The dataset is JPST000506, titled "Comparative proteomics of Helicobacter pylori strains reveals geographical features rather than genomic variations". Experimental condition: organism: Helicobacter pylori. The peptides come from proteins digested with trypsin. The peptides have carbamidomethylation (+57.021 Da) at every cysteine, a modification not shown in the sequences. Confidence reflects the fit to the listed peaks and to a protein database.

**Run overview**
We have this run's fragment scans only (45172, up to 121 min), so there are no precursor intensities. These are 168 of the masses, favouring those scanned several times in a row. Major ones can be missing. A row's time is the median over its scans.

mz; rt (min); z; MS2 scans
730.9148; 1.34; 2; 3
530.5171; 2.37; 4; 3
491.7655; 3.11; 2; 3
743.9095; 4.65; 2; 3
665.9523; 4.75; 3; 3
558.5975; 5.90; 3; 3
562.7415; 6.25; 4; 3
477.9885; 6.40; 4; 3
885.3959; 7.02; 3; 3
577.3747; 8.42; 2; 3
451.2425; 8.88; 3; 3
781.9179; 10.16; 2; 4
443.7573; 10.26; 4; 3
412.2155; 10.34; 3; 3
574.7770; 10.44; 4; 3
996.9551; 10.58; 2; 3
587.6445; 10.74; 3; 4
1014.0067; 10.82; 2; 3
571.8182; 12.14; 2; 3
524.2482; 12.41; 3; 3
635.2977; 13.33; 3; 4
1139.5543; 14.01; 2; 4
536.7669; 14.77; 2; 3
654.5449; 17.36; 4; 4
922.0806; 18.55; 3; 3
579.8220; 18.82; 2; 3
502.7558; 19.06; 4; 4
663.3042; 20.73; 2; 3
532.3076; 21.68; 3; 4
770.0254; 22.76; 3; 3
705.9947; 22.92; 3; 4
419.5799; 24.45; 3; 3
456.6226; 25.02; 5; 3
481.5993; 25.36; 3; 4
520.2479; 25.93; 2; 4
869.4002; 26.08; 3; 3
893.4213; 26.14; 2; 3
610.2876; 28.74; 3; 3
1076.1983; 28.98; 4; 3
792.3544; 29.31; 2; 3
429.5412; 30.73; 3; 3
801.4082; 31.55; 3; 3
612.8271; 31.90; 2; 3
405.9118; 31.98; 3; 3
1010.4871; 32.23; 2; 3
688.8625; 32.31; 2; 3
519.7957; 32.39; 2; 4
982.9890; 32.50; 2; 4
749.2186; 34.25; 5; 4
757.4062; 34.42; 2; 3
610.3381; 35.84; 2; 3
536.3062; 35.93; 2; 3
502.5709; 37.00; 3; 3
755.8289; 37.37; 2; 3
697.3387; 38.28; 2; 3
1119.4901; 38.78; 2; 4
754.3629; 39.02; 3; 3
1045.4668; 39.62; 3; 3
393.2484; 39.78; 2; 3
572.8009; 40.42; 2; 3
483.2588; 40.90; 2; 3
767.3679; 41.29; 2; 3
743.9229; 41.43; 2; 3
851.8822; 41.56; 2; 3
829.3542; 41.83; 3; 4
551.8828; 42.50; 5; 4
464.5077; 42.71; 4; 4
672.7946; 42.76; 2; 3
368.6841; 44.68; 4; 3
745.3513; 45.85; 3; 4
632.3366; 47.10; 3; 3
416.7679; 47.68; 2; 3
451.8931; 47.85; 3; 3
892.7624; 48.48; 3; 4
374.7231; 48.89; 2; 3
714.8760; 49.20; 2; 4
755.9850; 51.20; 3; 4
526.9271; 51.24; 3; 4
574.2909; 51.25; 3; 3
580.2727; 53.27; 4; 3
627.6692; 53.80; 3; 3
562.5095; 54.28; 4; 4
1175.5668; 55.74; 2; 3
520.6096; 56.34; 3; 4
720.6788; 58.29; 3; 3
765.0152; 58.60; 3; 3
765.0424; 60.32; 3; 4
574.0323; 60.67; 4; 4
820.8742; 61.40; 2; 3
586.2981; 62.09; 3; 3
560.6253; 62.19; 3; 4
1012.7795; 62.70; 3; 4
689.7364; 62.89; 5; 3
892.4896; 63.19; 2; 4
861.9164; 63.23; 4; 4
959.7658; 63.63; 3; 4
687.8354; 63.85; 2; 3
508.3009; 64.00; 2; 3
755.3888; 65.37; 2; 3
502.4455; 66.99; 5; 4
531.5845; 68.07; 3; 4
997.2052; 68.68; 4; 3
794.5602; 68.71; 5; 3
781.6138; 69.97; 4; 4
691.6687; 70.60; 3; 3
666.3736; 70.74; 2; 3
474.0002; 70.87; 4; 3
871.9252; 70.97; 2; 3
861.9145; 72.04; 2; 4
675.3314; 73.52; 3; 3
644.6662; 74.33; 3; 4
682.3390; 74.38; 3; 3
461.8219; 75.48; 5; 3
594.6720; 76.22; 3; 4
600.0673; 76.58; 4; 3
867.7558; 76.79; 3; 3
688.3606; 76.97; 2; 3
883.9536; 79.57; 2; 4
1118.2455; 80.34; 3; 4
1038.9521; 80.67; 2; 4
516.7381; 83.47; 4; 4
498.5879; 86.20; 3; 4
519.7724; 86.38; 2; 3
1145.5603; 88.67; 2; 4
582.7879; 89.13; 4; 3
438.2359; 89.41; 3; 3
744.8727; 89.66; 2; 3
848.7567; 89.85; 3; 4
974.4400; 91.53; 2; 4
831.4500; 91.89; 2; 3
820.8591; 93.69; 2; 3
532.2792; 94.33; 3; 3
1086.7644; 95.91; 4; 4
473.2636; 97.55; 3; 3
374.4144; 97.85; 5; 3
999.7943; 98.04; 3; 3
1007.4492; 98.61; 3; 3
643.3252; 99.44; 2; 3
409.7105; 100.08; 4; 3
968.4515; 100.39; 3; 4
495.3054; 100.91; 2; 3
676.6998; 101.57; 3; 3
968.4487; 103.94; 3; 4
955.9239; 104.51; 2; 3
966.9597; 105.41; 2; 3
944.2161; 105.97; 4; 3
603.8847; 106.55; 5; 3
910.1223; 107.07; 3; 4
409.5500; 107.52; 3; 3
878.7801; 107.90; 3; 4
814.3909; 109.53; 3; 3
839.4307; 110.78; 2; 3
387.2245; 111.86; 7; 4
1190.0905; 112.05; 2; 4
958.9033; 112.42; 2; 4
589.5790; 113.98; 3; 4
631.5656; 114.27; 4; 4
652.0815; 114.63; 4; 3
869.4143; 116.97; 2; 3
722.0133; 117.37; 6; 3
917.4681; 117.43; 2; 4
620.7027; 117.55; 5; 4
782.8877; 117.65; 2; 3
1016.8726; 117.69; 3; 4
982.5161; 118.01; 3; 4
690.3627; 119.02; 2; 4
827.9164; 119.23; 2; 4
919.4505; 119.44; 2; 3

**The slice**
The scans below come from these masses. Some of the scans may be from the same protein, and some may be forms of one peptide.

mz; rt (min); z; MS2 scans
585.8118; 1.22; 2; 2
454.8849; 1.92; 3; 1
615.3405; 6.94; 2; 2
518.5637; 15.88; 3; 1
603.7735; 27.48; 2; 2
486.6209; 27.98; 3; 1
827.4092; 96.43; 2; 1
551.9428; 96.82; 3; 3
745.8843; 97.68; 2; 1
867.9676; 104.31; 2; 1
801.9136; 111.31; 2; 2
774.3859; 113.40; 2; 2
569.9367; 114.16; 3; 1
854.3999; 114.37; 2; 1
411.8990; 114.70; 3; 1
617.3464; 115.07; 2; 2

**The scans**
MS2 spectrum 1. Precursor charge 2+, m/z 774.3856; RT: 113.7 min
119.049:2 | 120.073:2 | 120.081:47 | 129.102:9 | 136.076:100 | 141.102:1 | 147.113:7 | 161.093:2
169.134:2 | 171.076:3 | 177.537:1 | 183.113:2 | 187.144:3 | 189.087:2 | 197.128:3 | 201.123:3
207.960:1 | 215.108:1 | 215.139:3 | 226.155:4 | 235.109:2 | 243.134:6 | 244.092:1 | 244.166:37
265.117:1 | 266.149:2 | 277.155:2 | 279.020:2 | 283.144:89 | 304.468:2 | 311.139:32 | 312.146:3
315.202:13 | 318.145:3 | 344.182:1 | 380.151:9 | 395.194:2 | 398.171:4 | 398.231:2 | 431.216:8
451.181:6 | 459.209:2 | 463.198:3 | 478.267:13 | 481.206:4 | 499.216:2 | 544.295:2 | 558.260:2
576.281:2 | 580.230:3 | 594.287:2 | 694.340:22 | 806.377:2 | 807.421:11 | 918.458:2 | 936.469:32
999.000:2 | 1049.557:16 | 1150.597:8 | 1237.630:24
Peak annotations: 147.113 y(1); 244.166 y(2); 315.202 y(3); 478.267 y(4); 694.340 y(6); 807.421 y(7); 936.469 y(8); 1049.557 y(9); 1150.597 y(10); 1237.630 y(11); 311.139 b(2); 398.171 b(3); 499.216 b(4); 129.102 y(1)-H2O; 226.155 y(2)-H2O; 918.458 y(8)-H2O; 481.206 b(4)-H2O; 594.287 b(5)-H2O; 283.144 a(2); 161.093 ST-CO internal; 171.076 ST-H2O internal; 183.113 IS-H2O internal; 187.144 TI-CO internal; 189.087 ST internal; 197.128 TI-H2O internal; 201.123 IS internal; 215.139 TI internal; 235.109 FS internal; 243.134 IE internal; 344.182 TIE internal; 431.216 STIE internal; 451.181 SEYA internal; 459.209 EISE internal; 120.081 imm. F; 136.076 imm. Y
Likeliest peptide: YFSTIEISEYAPK (prob. 0.99)
From: a variant or close relative of Type IV secretion system protein CagE (cagE, Q48252)

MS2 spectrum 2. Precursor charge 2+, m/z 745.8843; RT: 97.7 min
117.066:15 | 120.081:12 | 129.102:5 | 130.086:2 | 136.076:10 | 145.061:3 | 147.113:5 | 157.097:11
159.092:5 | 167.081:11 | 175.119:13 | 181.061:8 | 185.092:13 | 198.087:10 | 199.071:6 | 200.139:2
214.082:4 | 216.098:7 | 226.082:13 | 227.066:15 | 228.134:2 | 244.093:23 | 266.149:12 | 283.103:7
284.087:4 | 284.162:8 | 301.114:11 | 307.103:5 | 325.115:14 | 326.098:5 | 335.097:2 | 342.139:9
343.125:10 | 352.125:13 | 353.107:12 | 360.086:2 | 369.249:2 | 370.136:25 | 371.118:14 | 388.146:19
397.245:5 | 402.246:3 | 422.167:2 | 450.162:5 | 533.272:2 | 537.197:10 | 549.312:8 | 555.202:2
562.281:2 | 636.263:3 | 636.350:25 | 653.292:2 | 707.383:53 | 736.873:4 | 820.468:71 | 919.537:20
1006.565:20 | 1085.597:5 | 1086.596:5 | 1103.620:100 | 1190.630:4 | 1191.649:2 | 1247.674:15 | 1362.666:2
Peak annotations: 175.119 y(1); 402.246 y(3); 549.312 y(4); 636.350 y(5); 707.383 y(6); 820.468 y(7); 919.537 y(8); 1006.565 y(9); 1103.620 y(10); 1247.674 y(12); 244.093 b(2); 301.114 b(3); 388.146 b(4); 1086.596 y(10)-NH3; 226.082 b(2)-H2O; 227.066 b(2)-NH3; 283.103 b(3)-H2O; 284.087 b(3)-NH3; 370.136 b(4)-H2O; 371.118 b(4)-NH3; 555.202 b(6)-NH3; 653.292 b(7)-H2O; 216.098 a(2); 736.873 precursor-H2O²⁺; 117.066 GS-CO internal; 145.061 GS internal; 157.097 SP-CO internal; 167.081 SP-H2O internal; 185.092 SP internal; 200.139 NL-CO internal; 228.134 NL internal; 266.149 PSV-H2O internal; 284.162 PSV internal; 397.245 PSVI internal; 120.081 imm. F
Likeliest peptide: QDGSPSVIASFNLR (prob. 0.99)
From: Type IV secretion system protein CagE (cagE, Q48252)

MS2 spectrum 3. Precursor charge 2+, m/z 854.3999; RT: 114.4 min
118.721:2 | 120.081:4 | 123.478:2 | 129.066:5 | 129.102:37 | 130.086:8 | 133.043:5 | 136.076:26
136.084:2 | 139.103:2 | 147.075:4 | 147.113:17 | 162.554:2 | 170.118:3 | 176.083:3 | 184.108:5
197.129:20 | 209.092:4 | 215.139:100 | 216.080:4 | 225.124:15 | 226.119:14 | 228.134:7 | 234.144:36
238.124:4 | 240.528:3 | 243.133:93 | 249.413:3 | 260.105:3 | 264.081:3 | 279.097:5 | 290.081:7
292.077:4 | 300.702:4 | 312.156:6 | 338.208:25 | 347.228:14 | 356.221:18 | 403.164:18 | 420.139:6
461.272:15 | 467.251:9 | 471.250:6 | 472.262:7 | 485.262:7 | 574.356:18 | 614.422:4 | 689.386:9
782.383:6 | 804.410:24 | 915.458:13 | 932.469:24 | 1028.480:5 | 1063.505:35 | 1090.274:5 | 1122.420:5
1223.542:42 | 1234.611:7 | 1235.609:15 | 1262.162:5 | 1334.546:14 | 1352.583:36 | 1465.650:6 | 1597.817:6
Peak annotations: 147.113 y(1); 234.144 y(2); 347.228 y(3); 461.272 y(4); 574.356 y(5); 689.386 y(6); 804.410 y(7); 932.469 y(8); 1063.505 y(9); 1223.542 y(10); 1352.583 y(11); 1465.650 y(12); 243.133 b(2); 356.221 b(3); 485.262 b(4); 129.102 y(1)-H2O; 130.086 y(1)-NH3; 225.124 b(2)-H2O; 338.208 b(3)-H2O; 467.251 b(4)-H2O; 215.139 a(2); 228.134 LN internal; 260.105 MQ internal; 290.081 EC internal; 292.077 CM internal; 403.164 LEC internal; 420.139 CMQ internal; 133.043 imm. C(cam)
Likeliest peptide: EILECMQDDLNISK (prob. 0.99)
From: Cysteine--tRNA ligase (cysS, A0A7K1P206)

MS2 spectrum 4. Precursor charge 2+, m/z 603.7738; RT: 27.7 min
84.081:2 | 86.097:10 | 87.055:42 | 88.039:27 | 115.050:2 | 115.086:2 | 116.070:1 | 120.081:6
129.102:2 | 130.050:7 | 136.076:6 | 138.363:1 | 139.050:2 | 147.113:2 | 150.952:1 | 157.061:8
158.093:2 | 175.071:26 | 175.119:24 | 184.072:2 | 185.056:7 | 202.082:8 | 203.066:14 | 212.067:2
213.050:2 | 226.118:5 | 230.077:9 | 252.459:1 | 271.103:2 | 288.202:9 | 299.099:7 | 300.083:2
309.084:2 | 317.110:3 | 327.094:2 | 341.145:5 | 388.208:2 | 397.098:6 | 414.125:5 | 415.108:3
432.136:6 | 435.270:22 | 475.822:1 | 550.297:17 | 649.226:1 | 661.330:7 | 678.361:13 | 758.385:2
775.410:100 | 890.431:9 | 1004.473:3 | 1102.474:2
Peak annotations: 175.119 y(1); 288.202 y(2); 435.270 y(3); 550.297 y(4); 678.361 y(5); 775.410 y(6); 388.208 y(6)²⁺; 890.431 y(7); 1004.473 y(8); 203.066 b(2); 317.110 b(3); 432.136 b(4); 158.093 y(1)-NH3; 661.330 y(5)-NH3; 758.385 y(6)-NH3; 185.056 b(2)-H2O; 299.099 b(3)-H2O; 300.083 b(3)-NH3; 414.125 b(4)-H2O; 415.108 b(4)-NH3; 88.039 a(1); 175.071 a(2); 184.072 SN-H2O internal; 202.082 SN internal; 226.118 PQ internal; 230.077 ND internal; 341.145 DPQ internal; 86.097 imm. L/I; 87.055 imm. N; 120.081 imm. F
Likeliest peptide: DSNDPQDFLR (prob. 0.99)
From: Sodium:calcium antiporter (C2842_02735, A0A1V3ADY9)

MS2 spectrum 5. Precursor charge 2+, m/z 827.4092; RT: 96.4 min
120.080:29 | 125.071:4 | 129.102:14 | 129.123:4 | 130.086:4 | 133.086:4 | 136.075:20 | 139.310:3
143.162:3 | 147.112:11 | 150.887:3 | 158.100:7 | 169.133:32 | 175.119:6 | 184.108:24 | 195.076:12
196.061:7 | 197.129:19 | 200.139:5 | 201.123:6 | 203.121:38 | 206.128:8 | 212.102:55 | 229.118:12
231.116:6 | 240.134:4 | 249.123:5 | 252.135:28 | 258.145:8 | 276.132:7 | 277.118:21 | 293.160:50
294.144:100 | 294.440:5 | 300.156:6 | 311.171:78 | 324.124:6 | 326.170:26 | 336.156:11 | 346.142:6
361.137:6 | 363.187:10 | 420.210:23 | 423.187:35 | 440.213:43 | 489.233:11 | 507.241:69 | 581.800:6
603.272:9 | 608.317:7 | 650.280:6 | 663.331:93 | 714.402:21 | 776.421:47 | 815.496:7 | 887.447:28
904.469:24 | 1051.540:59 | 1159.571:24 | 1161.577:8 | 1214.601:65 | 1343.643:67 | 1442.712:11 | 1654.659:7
Peak annotations: 147.112 y(1); 363.187 y(3); 420.210 y(4); 507.241 y(5); 663.331 y(7); 776.421 y(8); 904.469 y(9); 1051.540 y(10); 1214.601 y(11); 1343.643 y(12); 1442.712 y(13); 212.102 b(2); 311.171 b(3); 440.213 b(4); 603.272 b(5); 129.102 y(1)-H2O; 130.086 y(1)-NH3; 258.145 y(2)-H2O; 489.233 y(5)-H2O; 887.447 y(9)-NH3; 195.076 b(2)-NH3; 293.160 b(3)-H2O; 294.144 b(3)-NH3; 423.187 b(4)-NH3; 184.108 a(2); 169.133 PV-CO internal; 197.129 PV internal; 201.123 VE-CO internal; 229.118 VE internal; 276.132 FQ internal; 326.170 PVE internal; 361.137 SGSE internal; 120.080 imm. F; 136.075 imm. Y
Likeliest peptide: NPVEYFQLGVSGSEK (prob. 0.99)
From: Cysteine--tRNA ligase (cysS, A0A7K1P206)

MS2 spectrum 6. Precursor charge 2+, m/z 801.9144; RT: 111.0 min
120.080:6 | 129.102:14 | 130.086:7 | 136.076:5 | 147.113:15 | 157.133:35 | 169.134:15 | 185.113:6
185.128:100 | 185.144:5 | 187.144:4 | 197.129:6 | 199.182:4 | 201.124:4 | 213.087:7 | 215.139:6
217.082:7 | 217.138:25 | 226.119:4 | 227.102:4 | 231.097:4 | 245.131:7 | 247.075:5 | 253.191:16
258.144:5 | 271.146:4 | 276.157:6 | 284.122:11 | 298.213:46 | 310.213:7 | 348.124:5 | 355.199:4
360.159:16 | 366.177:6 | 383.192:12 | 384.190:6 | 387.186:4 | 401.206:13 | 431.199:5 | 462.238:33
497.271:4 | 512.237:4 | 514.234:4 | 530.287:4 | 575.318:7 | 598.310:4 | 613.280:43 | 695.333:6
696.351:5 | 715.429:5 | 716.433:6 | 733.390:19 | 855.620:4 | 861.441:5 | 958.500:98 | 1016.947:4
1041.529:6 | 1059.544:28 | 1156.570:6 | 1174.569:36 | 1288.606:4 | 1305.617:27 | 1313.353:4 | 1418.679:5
Peak annotations: 147.113 y(1); 276.157 y(2); 462.238 y(3); 575.318 y(4); 733.390 y(6); 861.441 y(7); 958.500 y(8); 1059.544 y(9); 1174.569 y(10); 1305.617 y(11); 1418.679 y(12); 185.128 b(2); 298.213 b(3); 129.102 y(1)-H2O; 130.086 y(1)-NH3; 258.144 y(2)-H2O; 1041.529 y(9)-H2O; 1156.570 y(10)-H2O; 1288.606 y(11)-NH3; 157.133 a(2); 187.144 TI-CO internal; 197.129 TI-H2O internal; 215.139 TI internal; 217.082 DT internal; 217.138 LM-CO internal; 226.119 PQ internal; 245.131 LM internal; 247.075 MD internal; 348.124 MDT internal; 360.159 LMD internal; 384.190 TPQG internal; 431.199 ALMD internal; 497.271 PQGTI internal
Likeliest peptide: IALMDTPQGTIWEK (prob. 0.99)
From: Cysteine--tRNA ligase (cysS, A0A7K1P206)

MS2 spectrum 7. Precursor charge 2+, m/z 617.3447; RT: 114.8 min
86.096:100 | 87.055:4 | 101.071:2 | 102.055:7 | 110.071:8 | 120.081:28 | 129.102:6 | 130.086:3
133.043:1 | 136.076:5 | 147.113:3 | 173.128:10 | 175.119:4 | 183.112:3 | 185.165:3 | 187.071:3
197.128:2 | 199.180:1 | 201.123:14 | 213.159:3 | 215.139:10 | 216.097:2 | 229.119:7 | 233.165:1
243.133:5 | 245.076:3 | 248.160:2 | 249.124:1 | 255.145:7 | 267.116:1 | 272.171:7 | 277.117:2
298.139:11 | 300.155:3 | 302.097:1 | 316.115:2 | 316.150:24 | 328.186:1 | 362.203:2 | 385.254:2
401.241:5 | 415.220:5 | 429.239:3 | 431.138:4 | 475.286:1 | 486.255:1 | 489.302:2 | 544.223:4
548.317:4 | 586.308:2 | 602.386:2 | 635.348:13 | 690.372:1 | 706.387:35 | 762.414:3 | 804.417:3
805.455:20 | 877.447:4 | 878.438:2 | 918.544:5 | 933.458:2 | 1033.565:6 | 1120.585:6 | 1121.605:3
Peak annotations: 175.119 y(1); 272.171 y(2); 385.254 y(3); 548.317 y(4); 635.348 y(5); 706.387 y(6); 805.455 y(7); 918.544 y(8); 1033.565 y(9); 201.123 b(2); 316.150 b(3); 255.145 y(2)-NH3; 183.112 b(2)-H2O; 298.139 b(3)-H2O; 173.128 a(2); 185.165 LV-CO internal; 213.159 LV internal; 229.119 DL internal; 328.186 DLV internal; 415.220 SDLV internal; 86.096 imm. L/I; 136.076 imm. Y
Likeliest peptide: ISDLVASYLPR (prob. 0.99)
From: Sodium:calcium antiporter (C2842_02735, A0A1V3ADY9)
Likely interfering peptide: ELIDCLTQLK (2+, m/z 616.83): 147.113 y(1); 243.133 b(2); 489.302 y(4); 602.386 y(5); 762.414 y(6); 877.447 y(7)

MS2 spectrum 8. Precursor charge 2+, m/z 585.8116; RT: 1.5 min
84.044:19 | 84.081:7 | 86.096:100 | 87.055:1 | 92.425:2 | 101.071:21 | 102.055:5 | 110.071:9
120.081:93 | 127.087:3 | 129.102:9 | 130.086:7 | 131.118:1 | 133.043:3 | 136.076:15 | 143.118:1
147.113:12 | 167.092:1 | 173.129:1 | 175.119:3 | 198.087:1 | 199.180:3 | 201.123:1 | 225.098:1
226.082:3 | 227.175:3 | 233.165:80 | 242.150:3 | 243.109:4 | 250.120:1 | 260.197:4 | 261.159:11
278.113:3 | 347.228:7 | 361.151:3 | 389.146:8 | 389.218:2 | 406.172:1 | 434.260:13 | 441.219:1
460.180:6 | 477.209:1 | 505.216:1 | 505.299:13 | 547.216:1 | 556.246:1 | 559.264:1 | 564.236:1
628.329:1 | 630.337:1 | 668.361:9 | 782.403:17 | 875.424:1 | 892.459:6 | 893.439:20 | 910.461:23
Peak annotations: 147.113 y(1); 260.197 y(2); 347.228 y(3); 434.260 y(4); 505.299 y(5); 668.361 y(6); 782.403 y(7); 910.461 y(8); 261.159 b(2); 389.218 b(3); 129.102 y(1)-H2O; 130.086 y(1)-NH3; 892.459 y(8)-H2O; 893.439 y(8)-NH3; 233.165 a(2); 173.129 SL-CO internal; 201.123 SL internal; 242.150 IQ internal; 243.109 QN internal; 250.120 NY-CO internal; 278.113 NY internal; 406.172 QNY internal; 477.209 QNYA internal; 84.044 imm. Q-NH3; 84.081 imm. K-NH3; 86.096 imm. L/I; 87.055 imm. N; 101.071 imm. Q; 120.081 imm. F; 136.076 imm. Y
Likeliest peptide: FIQNYASSLK (prob. 0.99)
From: Sodium:calcium antiporter (C2842_02735, A0A1V3ADY9)

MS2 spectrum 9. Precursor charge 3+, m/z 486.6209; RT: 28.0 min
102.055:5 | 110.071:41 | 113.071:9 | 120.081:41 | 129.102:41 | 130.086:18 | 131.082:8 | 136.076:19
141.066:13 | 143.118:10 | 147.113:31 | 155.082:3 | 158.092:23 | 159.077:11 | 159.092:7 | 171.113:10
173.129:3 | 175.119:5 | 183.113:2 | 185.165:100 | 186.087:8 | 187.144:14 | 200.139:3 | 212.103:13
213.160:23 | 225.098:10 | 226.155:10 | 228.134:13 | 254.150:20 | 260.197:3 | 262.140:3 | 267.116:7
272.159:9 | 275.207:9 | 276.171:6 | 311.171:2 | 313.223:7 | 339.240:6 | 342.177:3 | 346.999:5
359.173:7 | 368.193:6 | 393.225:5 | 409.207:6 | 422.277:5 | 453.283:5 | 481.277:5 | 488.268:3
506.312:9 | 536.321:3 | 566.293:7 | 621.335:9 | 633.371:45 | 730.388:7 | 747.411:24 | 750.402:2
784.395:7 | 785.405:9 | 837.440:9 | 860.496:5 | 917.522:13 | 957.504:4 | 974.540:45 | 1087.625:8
Peak annotations: 147.113 y(1); 275.207 y(2); 422.277 y(3); 536.321 y(4); 633.371 y(5); 747.411 y(6); 860.496 y(7); 917.522 y(8); 974.540 y(9); 1087.625 y(10); 213.160 b(2); 129.102 y(1)-H2O; 130.086 y(1)-NH3; 730.388 y(6)-NH3; 185.165 a(2); 131.082 GT-CO internal; 141.066 GT-H2O internal; 143.118 LG-CO internal; 159.077 GT internal; 171.113 LG internal; 200.139 IN-CO internal; 212.103 NP internal; 228.134 IN internal; 254.150 LGT-H2O internal; 272.159 LGT internal; 276.171 FK internal; 342.177 GGIN internal; 359.173 PNF internal; 120.081 imm. F
Likeliest peptide: VLGTLGGINPNFKK (prob. 0.99)
From: Cysteine--tRNA ligase (cysS, A0A7K1P206)

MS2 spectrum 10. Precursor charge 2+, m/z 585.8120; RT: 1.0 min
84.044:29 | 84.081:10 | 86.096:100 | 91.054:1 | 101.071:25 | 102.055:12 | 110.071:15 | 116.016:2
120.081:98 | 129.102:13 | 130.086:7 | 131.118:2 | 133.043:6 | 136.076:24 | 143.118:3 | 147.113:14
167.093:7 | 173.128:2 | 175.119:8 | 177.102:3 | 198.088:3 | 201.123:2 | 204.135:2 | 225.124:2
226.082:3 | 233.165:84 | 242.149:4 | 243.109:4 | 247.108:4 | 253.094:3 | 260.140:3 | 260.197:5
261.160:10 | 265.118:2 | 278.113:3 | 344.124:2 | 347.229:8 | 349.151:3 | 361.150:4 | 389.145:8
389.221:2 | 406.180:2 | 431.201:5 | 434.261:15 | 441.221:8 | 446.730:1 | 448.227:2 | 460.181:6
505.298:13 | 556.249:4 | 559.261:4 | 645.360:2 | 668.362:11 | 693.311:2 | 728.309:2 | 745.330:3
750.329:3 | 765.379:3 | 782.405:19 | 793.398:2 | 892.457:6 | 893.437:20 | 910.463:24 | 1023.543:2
The same precursor as scan 8. The peaks in common include scan 8's y(1), y(2), y(3), y(4), y(5), y(6), y(7) and y(8).
Peak annotations: 147.113 y(1); 260.197 y(2); 347.229 y(3); 434.261 y(4); 505.298 y(5); 668.362 y(6); 782.405 y(7); 910.463 y(8); 1023.543 y(9); 261.160 b(2); 389.221 b(3); 129.102 y(1)-H2O; 130.086 y(1)-NH3; 765.379 y(7)-NH3; 892.457 y(8)-H2O; 893.437 y(8)-NH3; 446.730 y(8)-H2O²⁺; 233.165 a(2); 173.128 SL-CO internal; 201.123 SL internal; 242.149 IQ internal; 243.109 QN internal; 278.113 NY internal; 349.151 NYA internal; 84.044 imm. Q-NH3; 84.081 imm. K-NH3; 86.096 imm. L/I; 101.071 imm. Q; 120.081 imm. F; 136.076 imm. Y
Likeliest peptide: FIQNYASSLK (prob. 0.99)
From: Sodium:calcium antiporter (C2842_02735, A0A1V3ADY9)

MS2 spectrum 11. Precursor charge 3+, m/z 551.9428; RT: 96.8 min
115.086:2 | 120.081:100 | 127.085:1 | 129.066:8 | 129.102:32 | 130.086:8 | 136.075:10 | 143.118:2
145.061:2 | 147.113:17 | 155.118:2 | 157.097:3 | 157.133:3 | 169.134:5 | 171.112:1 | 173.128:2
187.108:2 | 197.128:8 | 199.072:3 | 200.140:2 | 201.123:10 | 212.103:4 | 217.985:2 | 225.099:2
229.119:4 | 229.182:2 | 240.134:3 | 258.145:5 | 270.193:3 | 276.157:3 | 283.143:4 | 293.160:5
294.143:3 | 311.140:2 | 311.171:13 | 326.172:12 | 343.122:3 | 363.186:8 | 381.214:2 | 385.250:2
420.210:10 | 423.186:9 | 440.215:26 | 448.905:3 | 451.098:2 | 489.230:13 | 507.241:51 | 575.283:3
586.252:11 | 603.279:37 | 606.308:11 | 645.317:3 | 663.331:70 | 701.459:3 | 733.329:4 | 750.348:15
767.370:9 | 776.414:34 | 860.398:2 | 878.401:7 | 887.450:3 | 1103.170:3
The same neutral mass as scan 5, in a different charge state and at about the same time. The peaks in common include scan 5's b(4), b(5), y(1), y(3), y(4), y(5), y(7) and y(8).
Peak annotations: 147.113 y(1); 276.157 y(2); 363.186 y(3); 420.210 y(4); 507.241 y(5); 606.308 y(6); 663.331 y(7); 776.414 y(8); 212.103 b(2); 311.171 b(3); 440.215 b(4); 603.279 b(5); 750.348 b(6); 878.401 b(7); 129.102 y(1)-H2O; 130.086 y(1)-NH3; 258.145 y(2)-H2O; 489.230 y(5)-H2O; 645.317 y(7)-H2O; 887.450 y(9)-NH3; 293.160 b(3)-H2O; 294.143 b(3)-NH3; 423.186 b(4)-NH3; 586.252 b(5)-NH3; 733.329 b(6)-NH3; 860.398 b(7)-H2O; 575.283 a(5); 143.118 LG-CO internal; 145.061 SG internal; 157.097 GV internal; 169.134 PV-CO internal; 171.112 LG internal; 187.108 VS internal; 197.128 PV internal; 201.123 VE-CO internal; 229.119 VE internal; 283.143 YF-CO internal; 311.140 YF internal; 326.172 PVE internal; 120.081 imm. F; 136.075 imm. Y
Likeliest peptide: NPVEYFQLGVSGSEK (prob. 0.99)
From: Cysteine--tRNA ligase (cysS, A0A7K1P206)

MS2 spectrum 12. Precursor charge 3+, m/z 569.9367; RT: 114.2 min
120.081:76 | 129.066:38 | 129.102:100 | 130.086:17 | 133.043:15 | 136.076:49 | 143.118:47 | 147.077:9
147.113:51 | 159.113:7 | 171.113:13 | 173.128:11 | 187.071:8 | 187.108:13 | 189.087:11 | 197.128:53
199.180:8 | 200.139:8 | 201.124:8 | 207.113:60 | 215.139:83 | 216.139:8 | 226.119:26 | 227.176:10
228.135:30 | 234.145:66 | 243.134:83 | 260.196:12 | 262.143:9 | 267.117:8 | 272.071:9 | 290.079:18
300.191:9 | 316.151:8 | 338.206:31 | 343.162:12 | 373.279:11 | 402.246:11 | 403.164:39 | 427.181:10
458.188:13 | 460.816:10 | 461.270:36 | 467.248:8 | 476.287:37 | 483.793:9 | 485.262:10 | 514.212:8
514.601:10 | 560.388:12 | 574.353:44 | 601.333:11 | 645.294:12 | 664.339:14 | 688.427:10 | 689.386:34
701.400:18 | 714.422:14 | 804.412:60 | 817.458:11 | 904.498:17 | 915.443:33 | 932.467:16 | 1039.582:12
The same neutral mass as scan 3, at another charge and at about the same time. Recurring here: scan 3's b(4), y(1), y(2), y(4), y(5), y(6), y(7) and y(8).
Peak annotations: 147.113 y(1); 234.145 y(2); 461.270 y(4); 574.353 y(5); 689.386 y(6); 804.412 y(7); 932.467 y(8); 243.134 b(2); 485.262 b(4); 645.294 b(5); 129.102 y(1)-H2O; 130.086 y(1)-NH3; 216.139 y(2)-H2O; 915.443 y(8)-NH3; 338.206 b(3)-H2O; 467.248 b(4)-H2O; 215.139 a(2); 343.162 DLN internal; 403.164 LEC internal; 458.188 DDLN internal; 133.043 imm. C(cam)
Likeliest peptide: EILECMQDDLNISK (prob. 0.99)
From: Cysteine--tRNA ligase (cysS, A0A7K1P206)
Likely interfering peptide: SFKLPQVSEESVLLK (3+, m/z 568.66): 260.196 y(2); 373.279 y(3); 476.287 b(4); 688.427 y(6); 701.400 b(6); 904.498 y(8)

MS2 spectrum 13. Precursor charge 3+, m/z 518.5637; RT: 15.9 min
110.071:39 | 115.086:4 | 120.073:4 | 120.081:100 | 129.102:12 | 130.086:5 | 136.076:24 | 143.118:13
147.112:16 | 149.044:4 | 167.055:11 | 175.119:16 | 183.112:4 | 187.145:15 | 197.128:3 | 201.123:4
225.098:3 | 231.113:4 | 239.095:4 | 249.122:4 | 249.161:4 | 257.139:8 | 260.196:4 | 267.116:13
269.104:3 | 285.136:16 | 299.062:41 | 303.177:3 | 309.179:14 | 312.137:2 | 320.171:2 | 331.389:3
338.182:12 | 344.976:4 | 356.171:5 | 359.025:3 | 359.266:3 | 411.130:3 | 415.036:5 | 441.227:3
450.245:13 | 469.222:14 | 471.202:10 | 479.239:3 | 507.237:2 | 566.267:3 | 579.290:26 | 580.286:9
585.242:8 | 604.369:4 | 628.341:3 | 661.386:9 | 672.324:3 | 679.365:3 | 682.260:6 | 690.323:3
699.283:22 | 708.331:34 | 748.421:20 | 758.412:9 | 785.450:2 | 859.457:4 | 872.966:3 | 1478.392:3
Peak annotations: 175.119 y(1); 303.177 y(2); 450.245 y(3); 579.290 y(4); 708.331 y(5); 285.136 b(2); 356.171 b(3); 471.202 b(4); 585.242 b(5); 699.283 b(6); 690.323 y(5)-H2O; 682.260 b(6)-NH3; 257.139 a(2); 110.071 imm. H; 120.081 imm. F
Likeliest peptide: HFADNNFEEFQR (prob. 0.99)
From: Type IV secretion system protein CagE (cagE, Q48252)
Likely interfering peptide: SIHMPLQSGSSAVLK (3+, m/z 518.95): 147.112 y(1); 201.123 b(2); 260.196 y(2); 338.182 b(3); 359.266 y(3); 469.222 b(4); 604.369 y(6); 661.386 y(7); 679.365 b(6); 748.421 y(8)

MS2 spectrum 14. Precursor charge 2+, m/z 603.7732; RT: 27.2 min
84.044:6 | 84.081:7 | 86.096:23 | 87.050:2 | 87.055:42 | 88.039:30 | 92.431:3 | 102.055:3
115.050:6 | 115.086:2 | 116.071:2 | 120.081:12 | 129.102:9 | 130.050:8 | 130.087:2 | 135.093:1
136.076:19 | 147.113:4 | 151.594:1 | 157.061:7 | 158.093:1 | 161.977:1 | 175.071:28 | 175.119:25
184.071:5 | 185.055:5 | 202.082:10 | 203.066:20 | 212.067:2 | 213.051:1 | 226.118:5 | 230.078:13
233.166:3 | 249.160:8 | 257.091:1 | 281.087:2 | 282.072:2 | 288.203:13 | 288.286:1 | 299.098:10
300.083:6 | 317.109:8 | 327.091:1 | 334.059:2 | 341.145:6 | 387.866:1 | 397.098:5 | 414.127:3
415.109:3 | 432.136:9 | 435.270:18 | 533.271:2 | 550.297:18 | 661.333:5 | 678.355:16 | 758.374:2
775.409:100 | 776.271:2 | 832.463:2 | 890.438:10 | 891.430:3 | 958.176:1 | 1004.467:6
Same precursor as scan 4. Recurring here: scan 4's b(4), y(1), y(2), y(3), y(4), y(5), y(6) and y(7).
Peak annotations: 175.119 y(1); 288.203 y(2); 435.270 y(3); 550.297 y(4); 678.355 y(5); 775.409 y(6); 890.438 y(7); 203.066 b(2); 317.109 b(3); 432.136 b(4); 158.093 y(1)-NH3; 533.271 y(4)-NH3; 661.333 y(5)-NH3; 185.055 b(2)-H2O; 299.098 b(3)-H2O; 300.083 b(3)-NH3; 414.127 b(4)-H2O; 415.109 b(4)-NH3; 88.039 a(1); 175.071 a(2); 184.071 SN-H2O internal; 202.082 SN internal; 226.118 PQ internal; 230.078 ND internal; 341.145 DPQ internal; 84.044 imm. Q-NH3; 86.096 imm. L/I; 87.055 imm. N; 120.081 imm. F
Likeliest peptide: DSNDPQDFLR (prob. 0.99)
From: Sodium:calcium antiporter (C2842_02735, A0A1V3ADY9)

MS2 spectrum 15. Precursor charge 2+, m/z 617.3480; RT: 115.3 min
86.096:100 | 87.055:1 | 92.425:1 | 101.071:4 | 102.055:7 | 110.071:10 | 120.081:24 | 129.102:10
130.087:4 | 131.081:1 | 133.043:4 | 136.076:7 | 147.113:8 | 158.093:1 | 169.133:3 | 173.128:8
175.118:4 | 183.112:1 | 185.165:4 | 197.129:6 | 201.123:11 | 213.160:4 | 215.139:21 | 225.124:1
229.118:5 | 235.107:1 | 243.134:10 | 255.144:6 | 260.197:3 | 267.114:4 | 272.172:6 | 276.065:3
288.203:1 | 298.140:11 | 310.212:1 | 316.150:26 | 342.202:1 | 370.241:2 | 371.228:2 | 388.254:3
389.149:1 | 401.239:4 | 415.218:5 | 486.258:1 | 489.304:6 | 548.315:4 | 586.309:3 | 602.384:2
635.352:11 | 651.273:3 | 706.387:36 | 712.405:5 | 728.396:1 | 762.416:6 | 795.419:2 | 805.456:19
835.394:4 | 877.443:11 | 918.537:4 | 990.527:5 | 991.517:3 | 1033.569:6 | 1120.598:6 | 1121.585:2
Same precursor as scan 7. Shared peaks include that scan's y(1), y(2), y(4), y(5), y(6), y(7), y(8) and y(9).
Peak annotations: 175.118 y(1); 272.172 y(2); 548.315 y(4); 635.352 y(5); 706.387 y(6); 805.456 y(7); 918.537 y(8); 1033.569 y(9); 1120.598 y(10); 201.123 b(2); 316.150 b(3); 158.093 y(1)-NH3; 255.144 y(2)-NH3; 183.112 b(2)-H2O; 298.140 b(3)-H2O; 173.128 a(2); 185.165 LV-CO internal; 213.160 LV internal; 229.118 DL internal; 371.228 LVAS internal; 415.218 SDLV internal; 86.096 imm. L/I; 136.076 imm. Y
Likeliest peptide: ISDLVASYLPR (prob. 0.99)
From: Sodium:calcium antiporter (C2842_02735, A0A1V3ADY9)
Likely interfering peptide: ELIDCLTQLK (2+, m/z 616.83): 147.113 y(1); 243.134 b(2); 260.197 y(2); 388.254 y(3); 489.304 y(4); 602.384 y(5); 762.416 y(6); 877.443 y(7); 990.527 y(8)

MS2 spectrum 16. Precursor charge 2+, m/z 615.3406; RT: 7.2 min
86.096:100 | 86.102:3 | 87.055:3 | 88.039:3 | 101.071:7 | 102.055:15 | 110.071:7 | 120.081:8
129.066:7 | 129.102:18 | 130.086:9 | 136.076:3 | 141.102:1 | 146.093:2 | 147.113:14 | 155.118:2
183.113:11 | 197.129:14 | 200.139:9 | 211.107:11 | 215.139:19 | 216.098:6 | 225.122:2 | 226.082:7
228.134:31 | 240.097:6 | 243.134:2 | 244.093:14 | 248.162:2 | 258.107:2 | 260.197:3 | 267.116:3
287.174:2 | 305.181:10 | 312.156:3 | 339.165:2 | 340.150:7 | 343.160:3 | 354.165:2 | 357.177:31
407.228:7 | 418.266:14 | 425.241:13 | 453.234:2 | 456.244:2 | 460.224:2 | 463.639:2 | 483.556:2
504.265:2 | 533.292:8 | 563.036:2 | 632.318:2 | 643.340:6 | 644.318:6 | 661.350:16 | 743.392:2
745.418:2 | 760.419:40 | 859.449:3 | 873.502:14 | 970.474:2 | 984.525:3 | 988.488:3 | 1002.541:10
Peak annotations: 147.113 y(1); 248.162 y(2); 305.181 y(3); 418.266 y(4); 533.292 y(5); 661.350 y(6); 760.419 y(7); 873.502 y(8); 1002.541 y(9); 228.134 b(2); 357.177 b(3); 129.102 y(1)-H2O; 130.086 y(1)-NH3; 287.174 y(3)-H2O; 643.340 y(6)-H2O; 644.318 y(6)-NH3; 743.392 y(7)-NH3; 211.107 b(2)-NH3; 339.165 b(3)-H2O; 340.150 b(3)-NH3; 453.234 b(4)-NH3; 200.139 a(2); 215.139 EI-CO internal; 216.098 NE-CO internal; 225.122 EI-H2O internal; 226.082 NE-H2O internal; 243.134 EI internal; 244.093 NE internal; 343.160 VQD internal; 456.244 NEIV internal; 86.096 imm. L/I; 87.055 imm. N; 88.039 imm. D; 101.071 imm. Q; 102.055 imm. E
Likeliest peptide: LNEIVQDIGTK (prob. 0.99)
From: Sodium:calcium antiporter (C2842_02735, A0A1V3ADY9)

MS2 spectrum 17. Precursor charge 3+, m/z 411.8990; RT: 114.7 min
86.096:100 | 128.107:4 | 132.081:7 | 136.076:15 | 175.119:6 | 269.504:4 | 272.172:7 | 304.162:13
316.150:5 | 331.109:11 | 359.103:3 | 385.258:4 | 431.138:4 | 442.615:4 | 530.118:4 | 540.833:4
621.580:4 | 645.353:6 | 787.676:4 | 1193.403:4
Same neutral mass as scan 7, in a different charge state and at about the same time. The peaks in common include scan 7's b(3), y(1), y(2) and y(3).
Peak annotations: 175.119 y(1); 272.172 y(2); 385.258 y(3); 316.150 b(3); 86.096 imm. L/I; 136.076 imm. Y
Likeliest peptide: ISDLVASYLPR (prob. 0.90)
From: Sodium:calcium antiporter (C2842_02735, A0A1V3ADY9)

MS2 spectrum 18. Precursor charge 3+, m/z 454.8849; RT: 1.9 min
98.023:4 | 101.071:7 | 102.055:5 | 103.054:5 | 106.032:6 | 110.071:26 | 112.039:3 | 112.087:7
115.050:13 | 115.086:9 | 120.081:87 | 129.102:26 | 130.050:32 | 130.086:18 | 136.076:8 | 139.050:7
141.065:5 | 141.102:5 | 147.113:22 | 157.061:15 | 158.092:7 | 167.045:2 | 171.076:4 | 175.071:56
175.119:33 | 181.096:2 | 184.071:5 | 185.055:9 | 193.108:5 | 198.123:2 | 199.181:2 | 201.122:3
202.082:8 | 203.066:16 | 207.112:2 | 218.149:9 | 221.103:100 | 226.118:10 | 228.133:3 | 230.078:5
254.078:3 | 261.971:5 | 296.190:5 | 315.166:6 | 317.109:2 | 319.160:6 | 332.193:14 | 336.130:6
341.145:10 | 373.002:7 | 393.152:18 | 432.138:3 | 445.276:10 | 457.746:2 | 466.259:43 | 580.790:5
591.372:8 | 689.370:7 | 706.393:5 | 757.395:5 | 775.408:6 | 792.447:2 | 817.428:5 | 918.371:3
Against scan 4, the neutral mass is about 156.10 Da heavier. Recurring here: scan 4's b(2), b(3), b(4) and y(1). Moved by the same mass, divided by the ion's charge: scan 4's y(3) to 591.372 (y(4) here), y(4) to 706.393 (y(5) here), y(6)²⁺ to 466.259 (y(7)²⁺ here).
Peak annotations: 175.119 y(1); 591.372 y(4); 296.190 y(4)²⁺; 706.393 y(5); 466.259 y(7)²⁺; 580.790 y(9)²⁺; 203.066 b(2); 317.109 b(3); 432.138 b(4); 158.092 y(1)-NH3; 689.370 y(5)-NH3; 817.428 y(6)-NH3; 457.746 y(7)-NH3²⁺; 185.055 b(2)-H2O; 175.071 a(2); 341.145 DPQ internal; 757.395 PQDFLR internal; 101.071 imm. Q; 112.087 imm. R-NH3; 120.081 imm. F
Likeliest peptide: DSNDPQDFLRR (prob. 0.99)
From: Sodium:calcium antiporter (C2842_02735, A0A1V3ADY9)

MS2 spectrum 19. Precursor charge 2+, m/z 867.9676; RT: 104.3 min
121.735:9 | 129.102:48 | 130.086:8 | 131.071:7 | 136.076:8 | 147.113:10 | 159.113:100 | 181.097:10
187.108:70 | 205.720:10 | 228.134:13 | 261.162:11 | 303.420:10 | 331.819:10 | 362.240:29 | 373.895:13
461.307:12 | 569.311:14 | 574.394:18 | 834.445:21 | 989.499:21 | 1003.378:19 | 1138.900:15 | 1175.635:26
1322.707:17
Peak annotations: 147.113 y(1); 362.240 y(3); 461.307 y(4); 574.394 y(5); 187.108 b(2); 129.102 y(1)-H2O; 130.086 y(1)-NH3; 159.113 a(2); 228.134 LN internal
Likeliest peptide: SVLNFNEEDLLVSKK (prob. 0.90)
From: Cysteine--tRNA ligase (cysS, A0A7K1P206)

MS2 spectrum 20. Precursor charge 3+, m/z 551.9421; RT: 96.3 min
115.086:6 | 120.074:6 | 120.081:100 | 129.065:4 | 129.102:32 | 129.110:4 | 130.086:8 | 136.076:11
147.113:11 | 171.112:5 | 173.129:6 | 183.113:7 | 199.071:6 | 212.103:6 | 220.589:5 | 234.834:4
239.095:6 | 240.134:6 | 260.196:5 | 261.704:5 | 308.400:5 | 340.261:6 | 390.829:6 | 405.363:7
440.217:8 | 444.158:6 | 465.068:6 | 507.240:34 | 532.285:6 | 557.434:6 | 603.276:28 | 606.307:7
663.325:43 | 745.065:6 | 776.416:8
Same neutral mass as scan 5, in a different charge state and at about the same time. Shared peaks include scan 5's b(2), b(4), b(5), y(1), y(5), y(7) and y(8).
Peak annotations: 147.113 y(1); 507.240 y(5); 606.307 y(6); 663.325 y(7); 776.416 y(8); 212.103 b(2); 440.217 b(4); 603.276 b(5); 129.102 y(1)-H2O; 130.086 y(1)-NH3; 171.112 LG internal; 120.081 imm. F; 136.076 imm. Y
Likeliest peptide: NPVEYFQLGVSGSEK (prob. 0.99)
From: Cysteine--tRNA ligase (cysS, A0A7K1P206)

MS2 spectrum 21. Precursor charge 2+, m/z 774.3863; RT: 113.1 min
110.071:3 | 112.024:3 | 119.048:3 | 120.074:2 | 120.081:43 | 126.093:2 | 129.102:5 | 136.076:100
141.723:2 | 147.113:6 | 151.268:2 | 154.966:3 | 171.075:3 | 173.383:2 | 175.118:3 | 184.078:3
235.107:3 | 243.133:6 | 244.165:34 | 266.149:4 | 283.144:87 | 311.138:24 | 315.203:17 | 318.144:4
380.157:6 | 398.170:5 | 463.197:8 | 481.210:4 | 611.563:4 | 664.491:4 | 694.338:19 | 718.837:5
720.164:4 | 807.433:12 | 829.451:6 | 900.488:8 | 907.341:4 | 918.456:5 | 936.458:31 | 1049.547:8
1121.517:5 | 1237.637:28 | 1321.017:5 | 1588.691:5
The same precursor as scan 1. The peaks in common include scan 1's b(3), y(1), y(2), y(3), y(6), y(8), y(9) and y(11).
Peak annotations: 147.113 y(1); 244.165 y(2); 315.203 y(3); 694.338 y(6); 936.458 y(8); 1049.547 y(9); 1237.637 y(11); 311.138 b(2); 398.170 b(3); 129.102 y(1)-H2O; 918.456 y(8)-H2O; 380.157 b(3)-H2O; 481.210 b(4)-H2O; 283.144 a(2); 235.107 FS internal; 243.133 IE internal; 120.081 imm. F; 136.076 imm. Y
Likeliest peptide: YFSTIEISEYAPK (prob. 0.99)
From: a variant or close relative of Type IV secretion system protein CagE (cagE, Q48252)

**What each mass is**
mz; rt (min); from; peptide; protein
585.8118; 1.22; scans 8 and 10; FIQNYASSLK; Sodium:calcium antiporter (A0A1V3ADY9)
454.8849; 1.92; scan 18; DSNDPQDFLRR; Sodium:calcium antiporter (A0A1V3ADY9)
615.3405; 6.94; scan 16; LNEIVQDIGTK; Sodium:calcium antiporter (A0A1V3ADY9)
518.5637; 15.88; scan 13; HFADNNFEEFQR; cagE
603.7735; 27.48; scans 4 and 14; DSNDPQDFLR; Sodium:calcium antiporter (A0A1V3ADY9)
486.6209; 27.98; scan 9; VLGTLGGINPNFKK; cysS
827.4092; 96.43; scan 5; NPVEYFQLGVSGSEK; cysS
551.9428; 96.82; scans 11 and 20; NPVEYFQLGVSGSEK; cysS
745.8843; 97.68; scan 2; QDGSPSVIASFNLR; cagE
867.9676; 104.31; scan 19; SVLNFNEEDLLVSKK; cysS
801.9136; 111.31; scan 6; IALMDTPQGTIWEK; cysS
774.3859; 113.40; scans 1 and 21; YFSTIEISEYAPK; a variant or close relative of cagE
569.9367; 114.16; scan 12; EILECMQDDLNISK; cysS
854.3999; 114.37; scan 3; EILECMQDDLNISK; cysS
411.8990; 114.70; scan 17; ISDLVASYLPR; Sodium:calcium antiporter (A0A1V3ADY9)
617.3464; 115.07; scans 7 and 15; ISDLVASYLPR; Sodium:calcium antiporter (A0A1V3ADY9)

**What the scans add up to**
- Scans 1, 2, 13 and 21: 3 peptides of Type IV secretion system protein CagE (cagE, Q48252) or of its close relatives.
- Scans 3, 5, 6, 9, 11, 12, 19 and 20: 5 peptides of Cysteine--tRNA ligase (cysS, A0A7K1P206). These scans cover residues 303-317, 329-356, 402-416 and 450-463 of its 465 residues.
- Scans 4, 7, 8, 10, 14, 15, 16, 17 and 18: 5 peptides of Sodium:calcium antiporter (C2842_02735, A0A1V3ADY9). These scans cover residues 31-51, 123-133 and 161-171 of its 199 residues.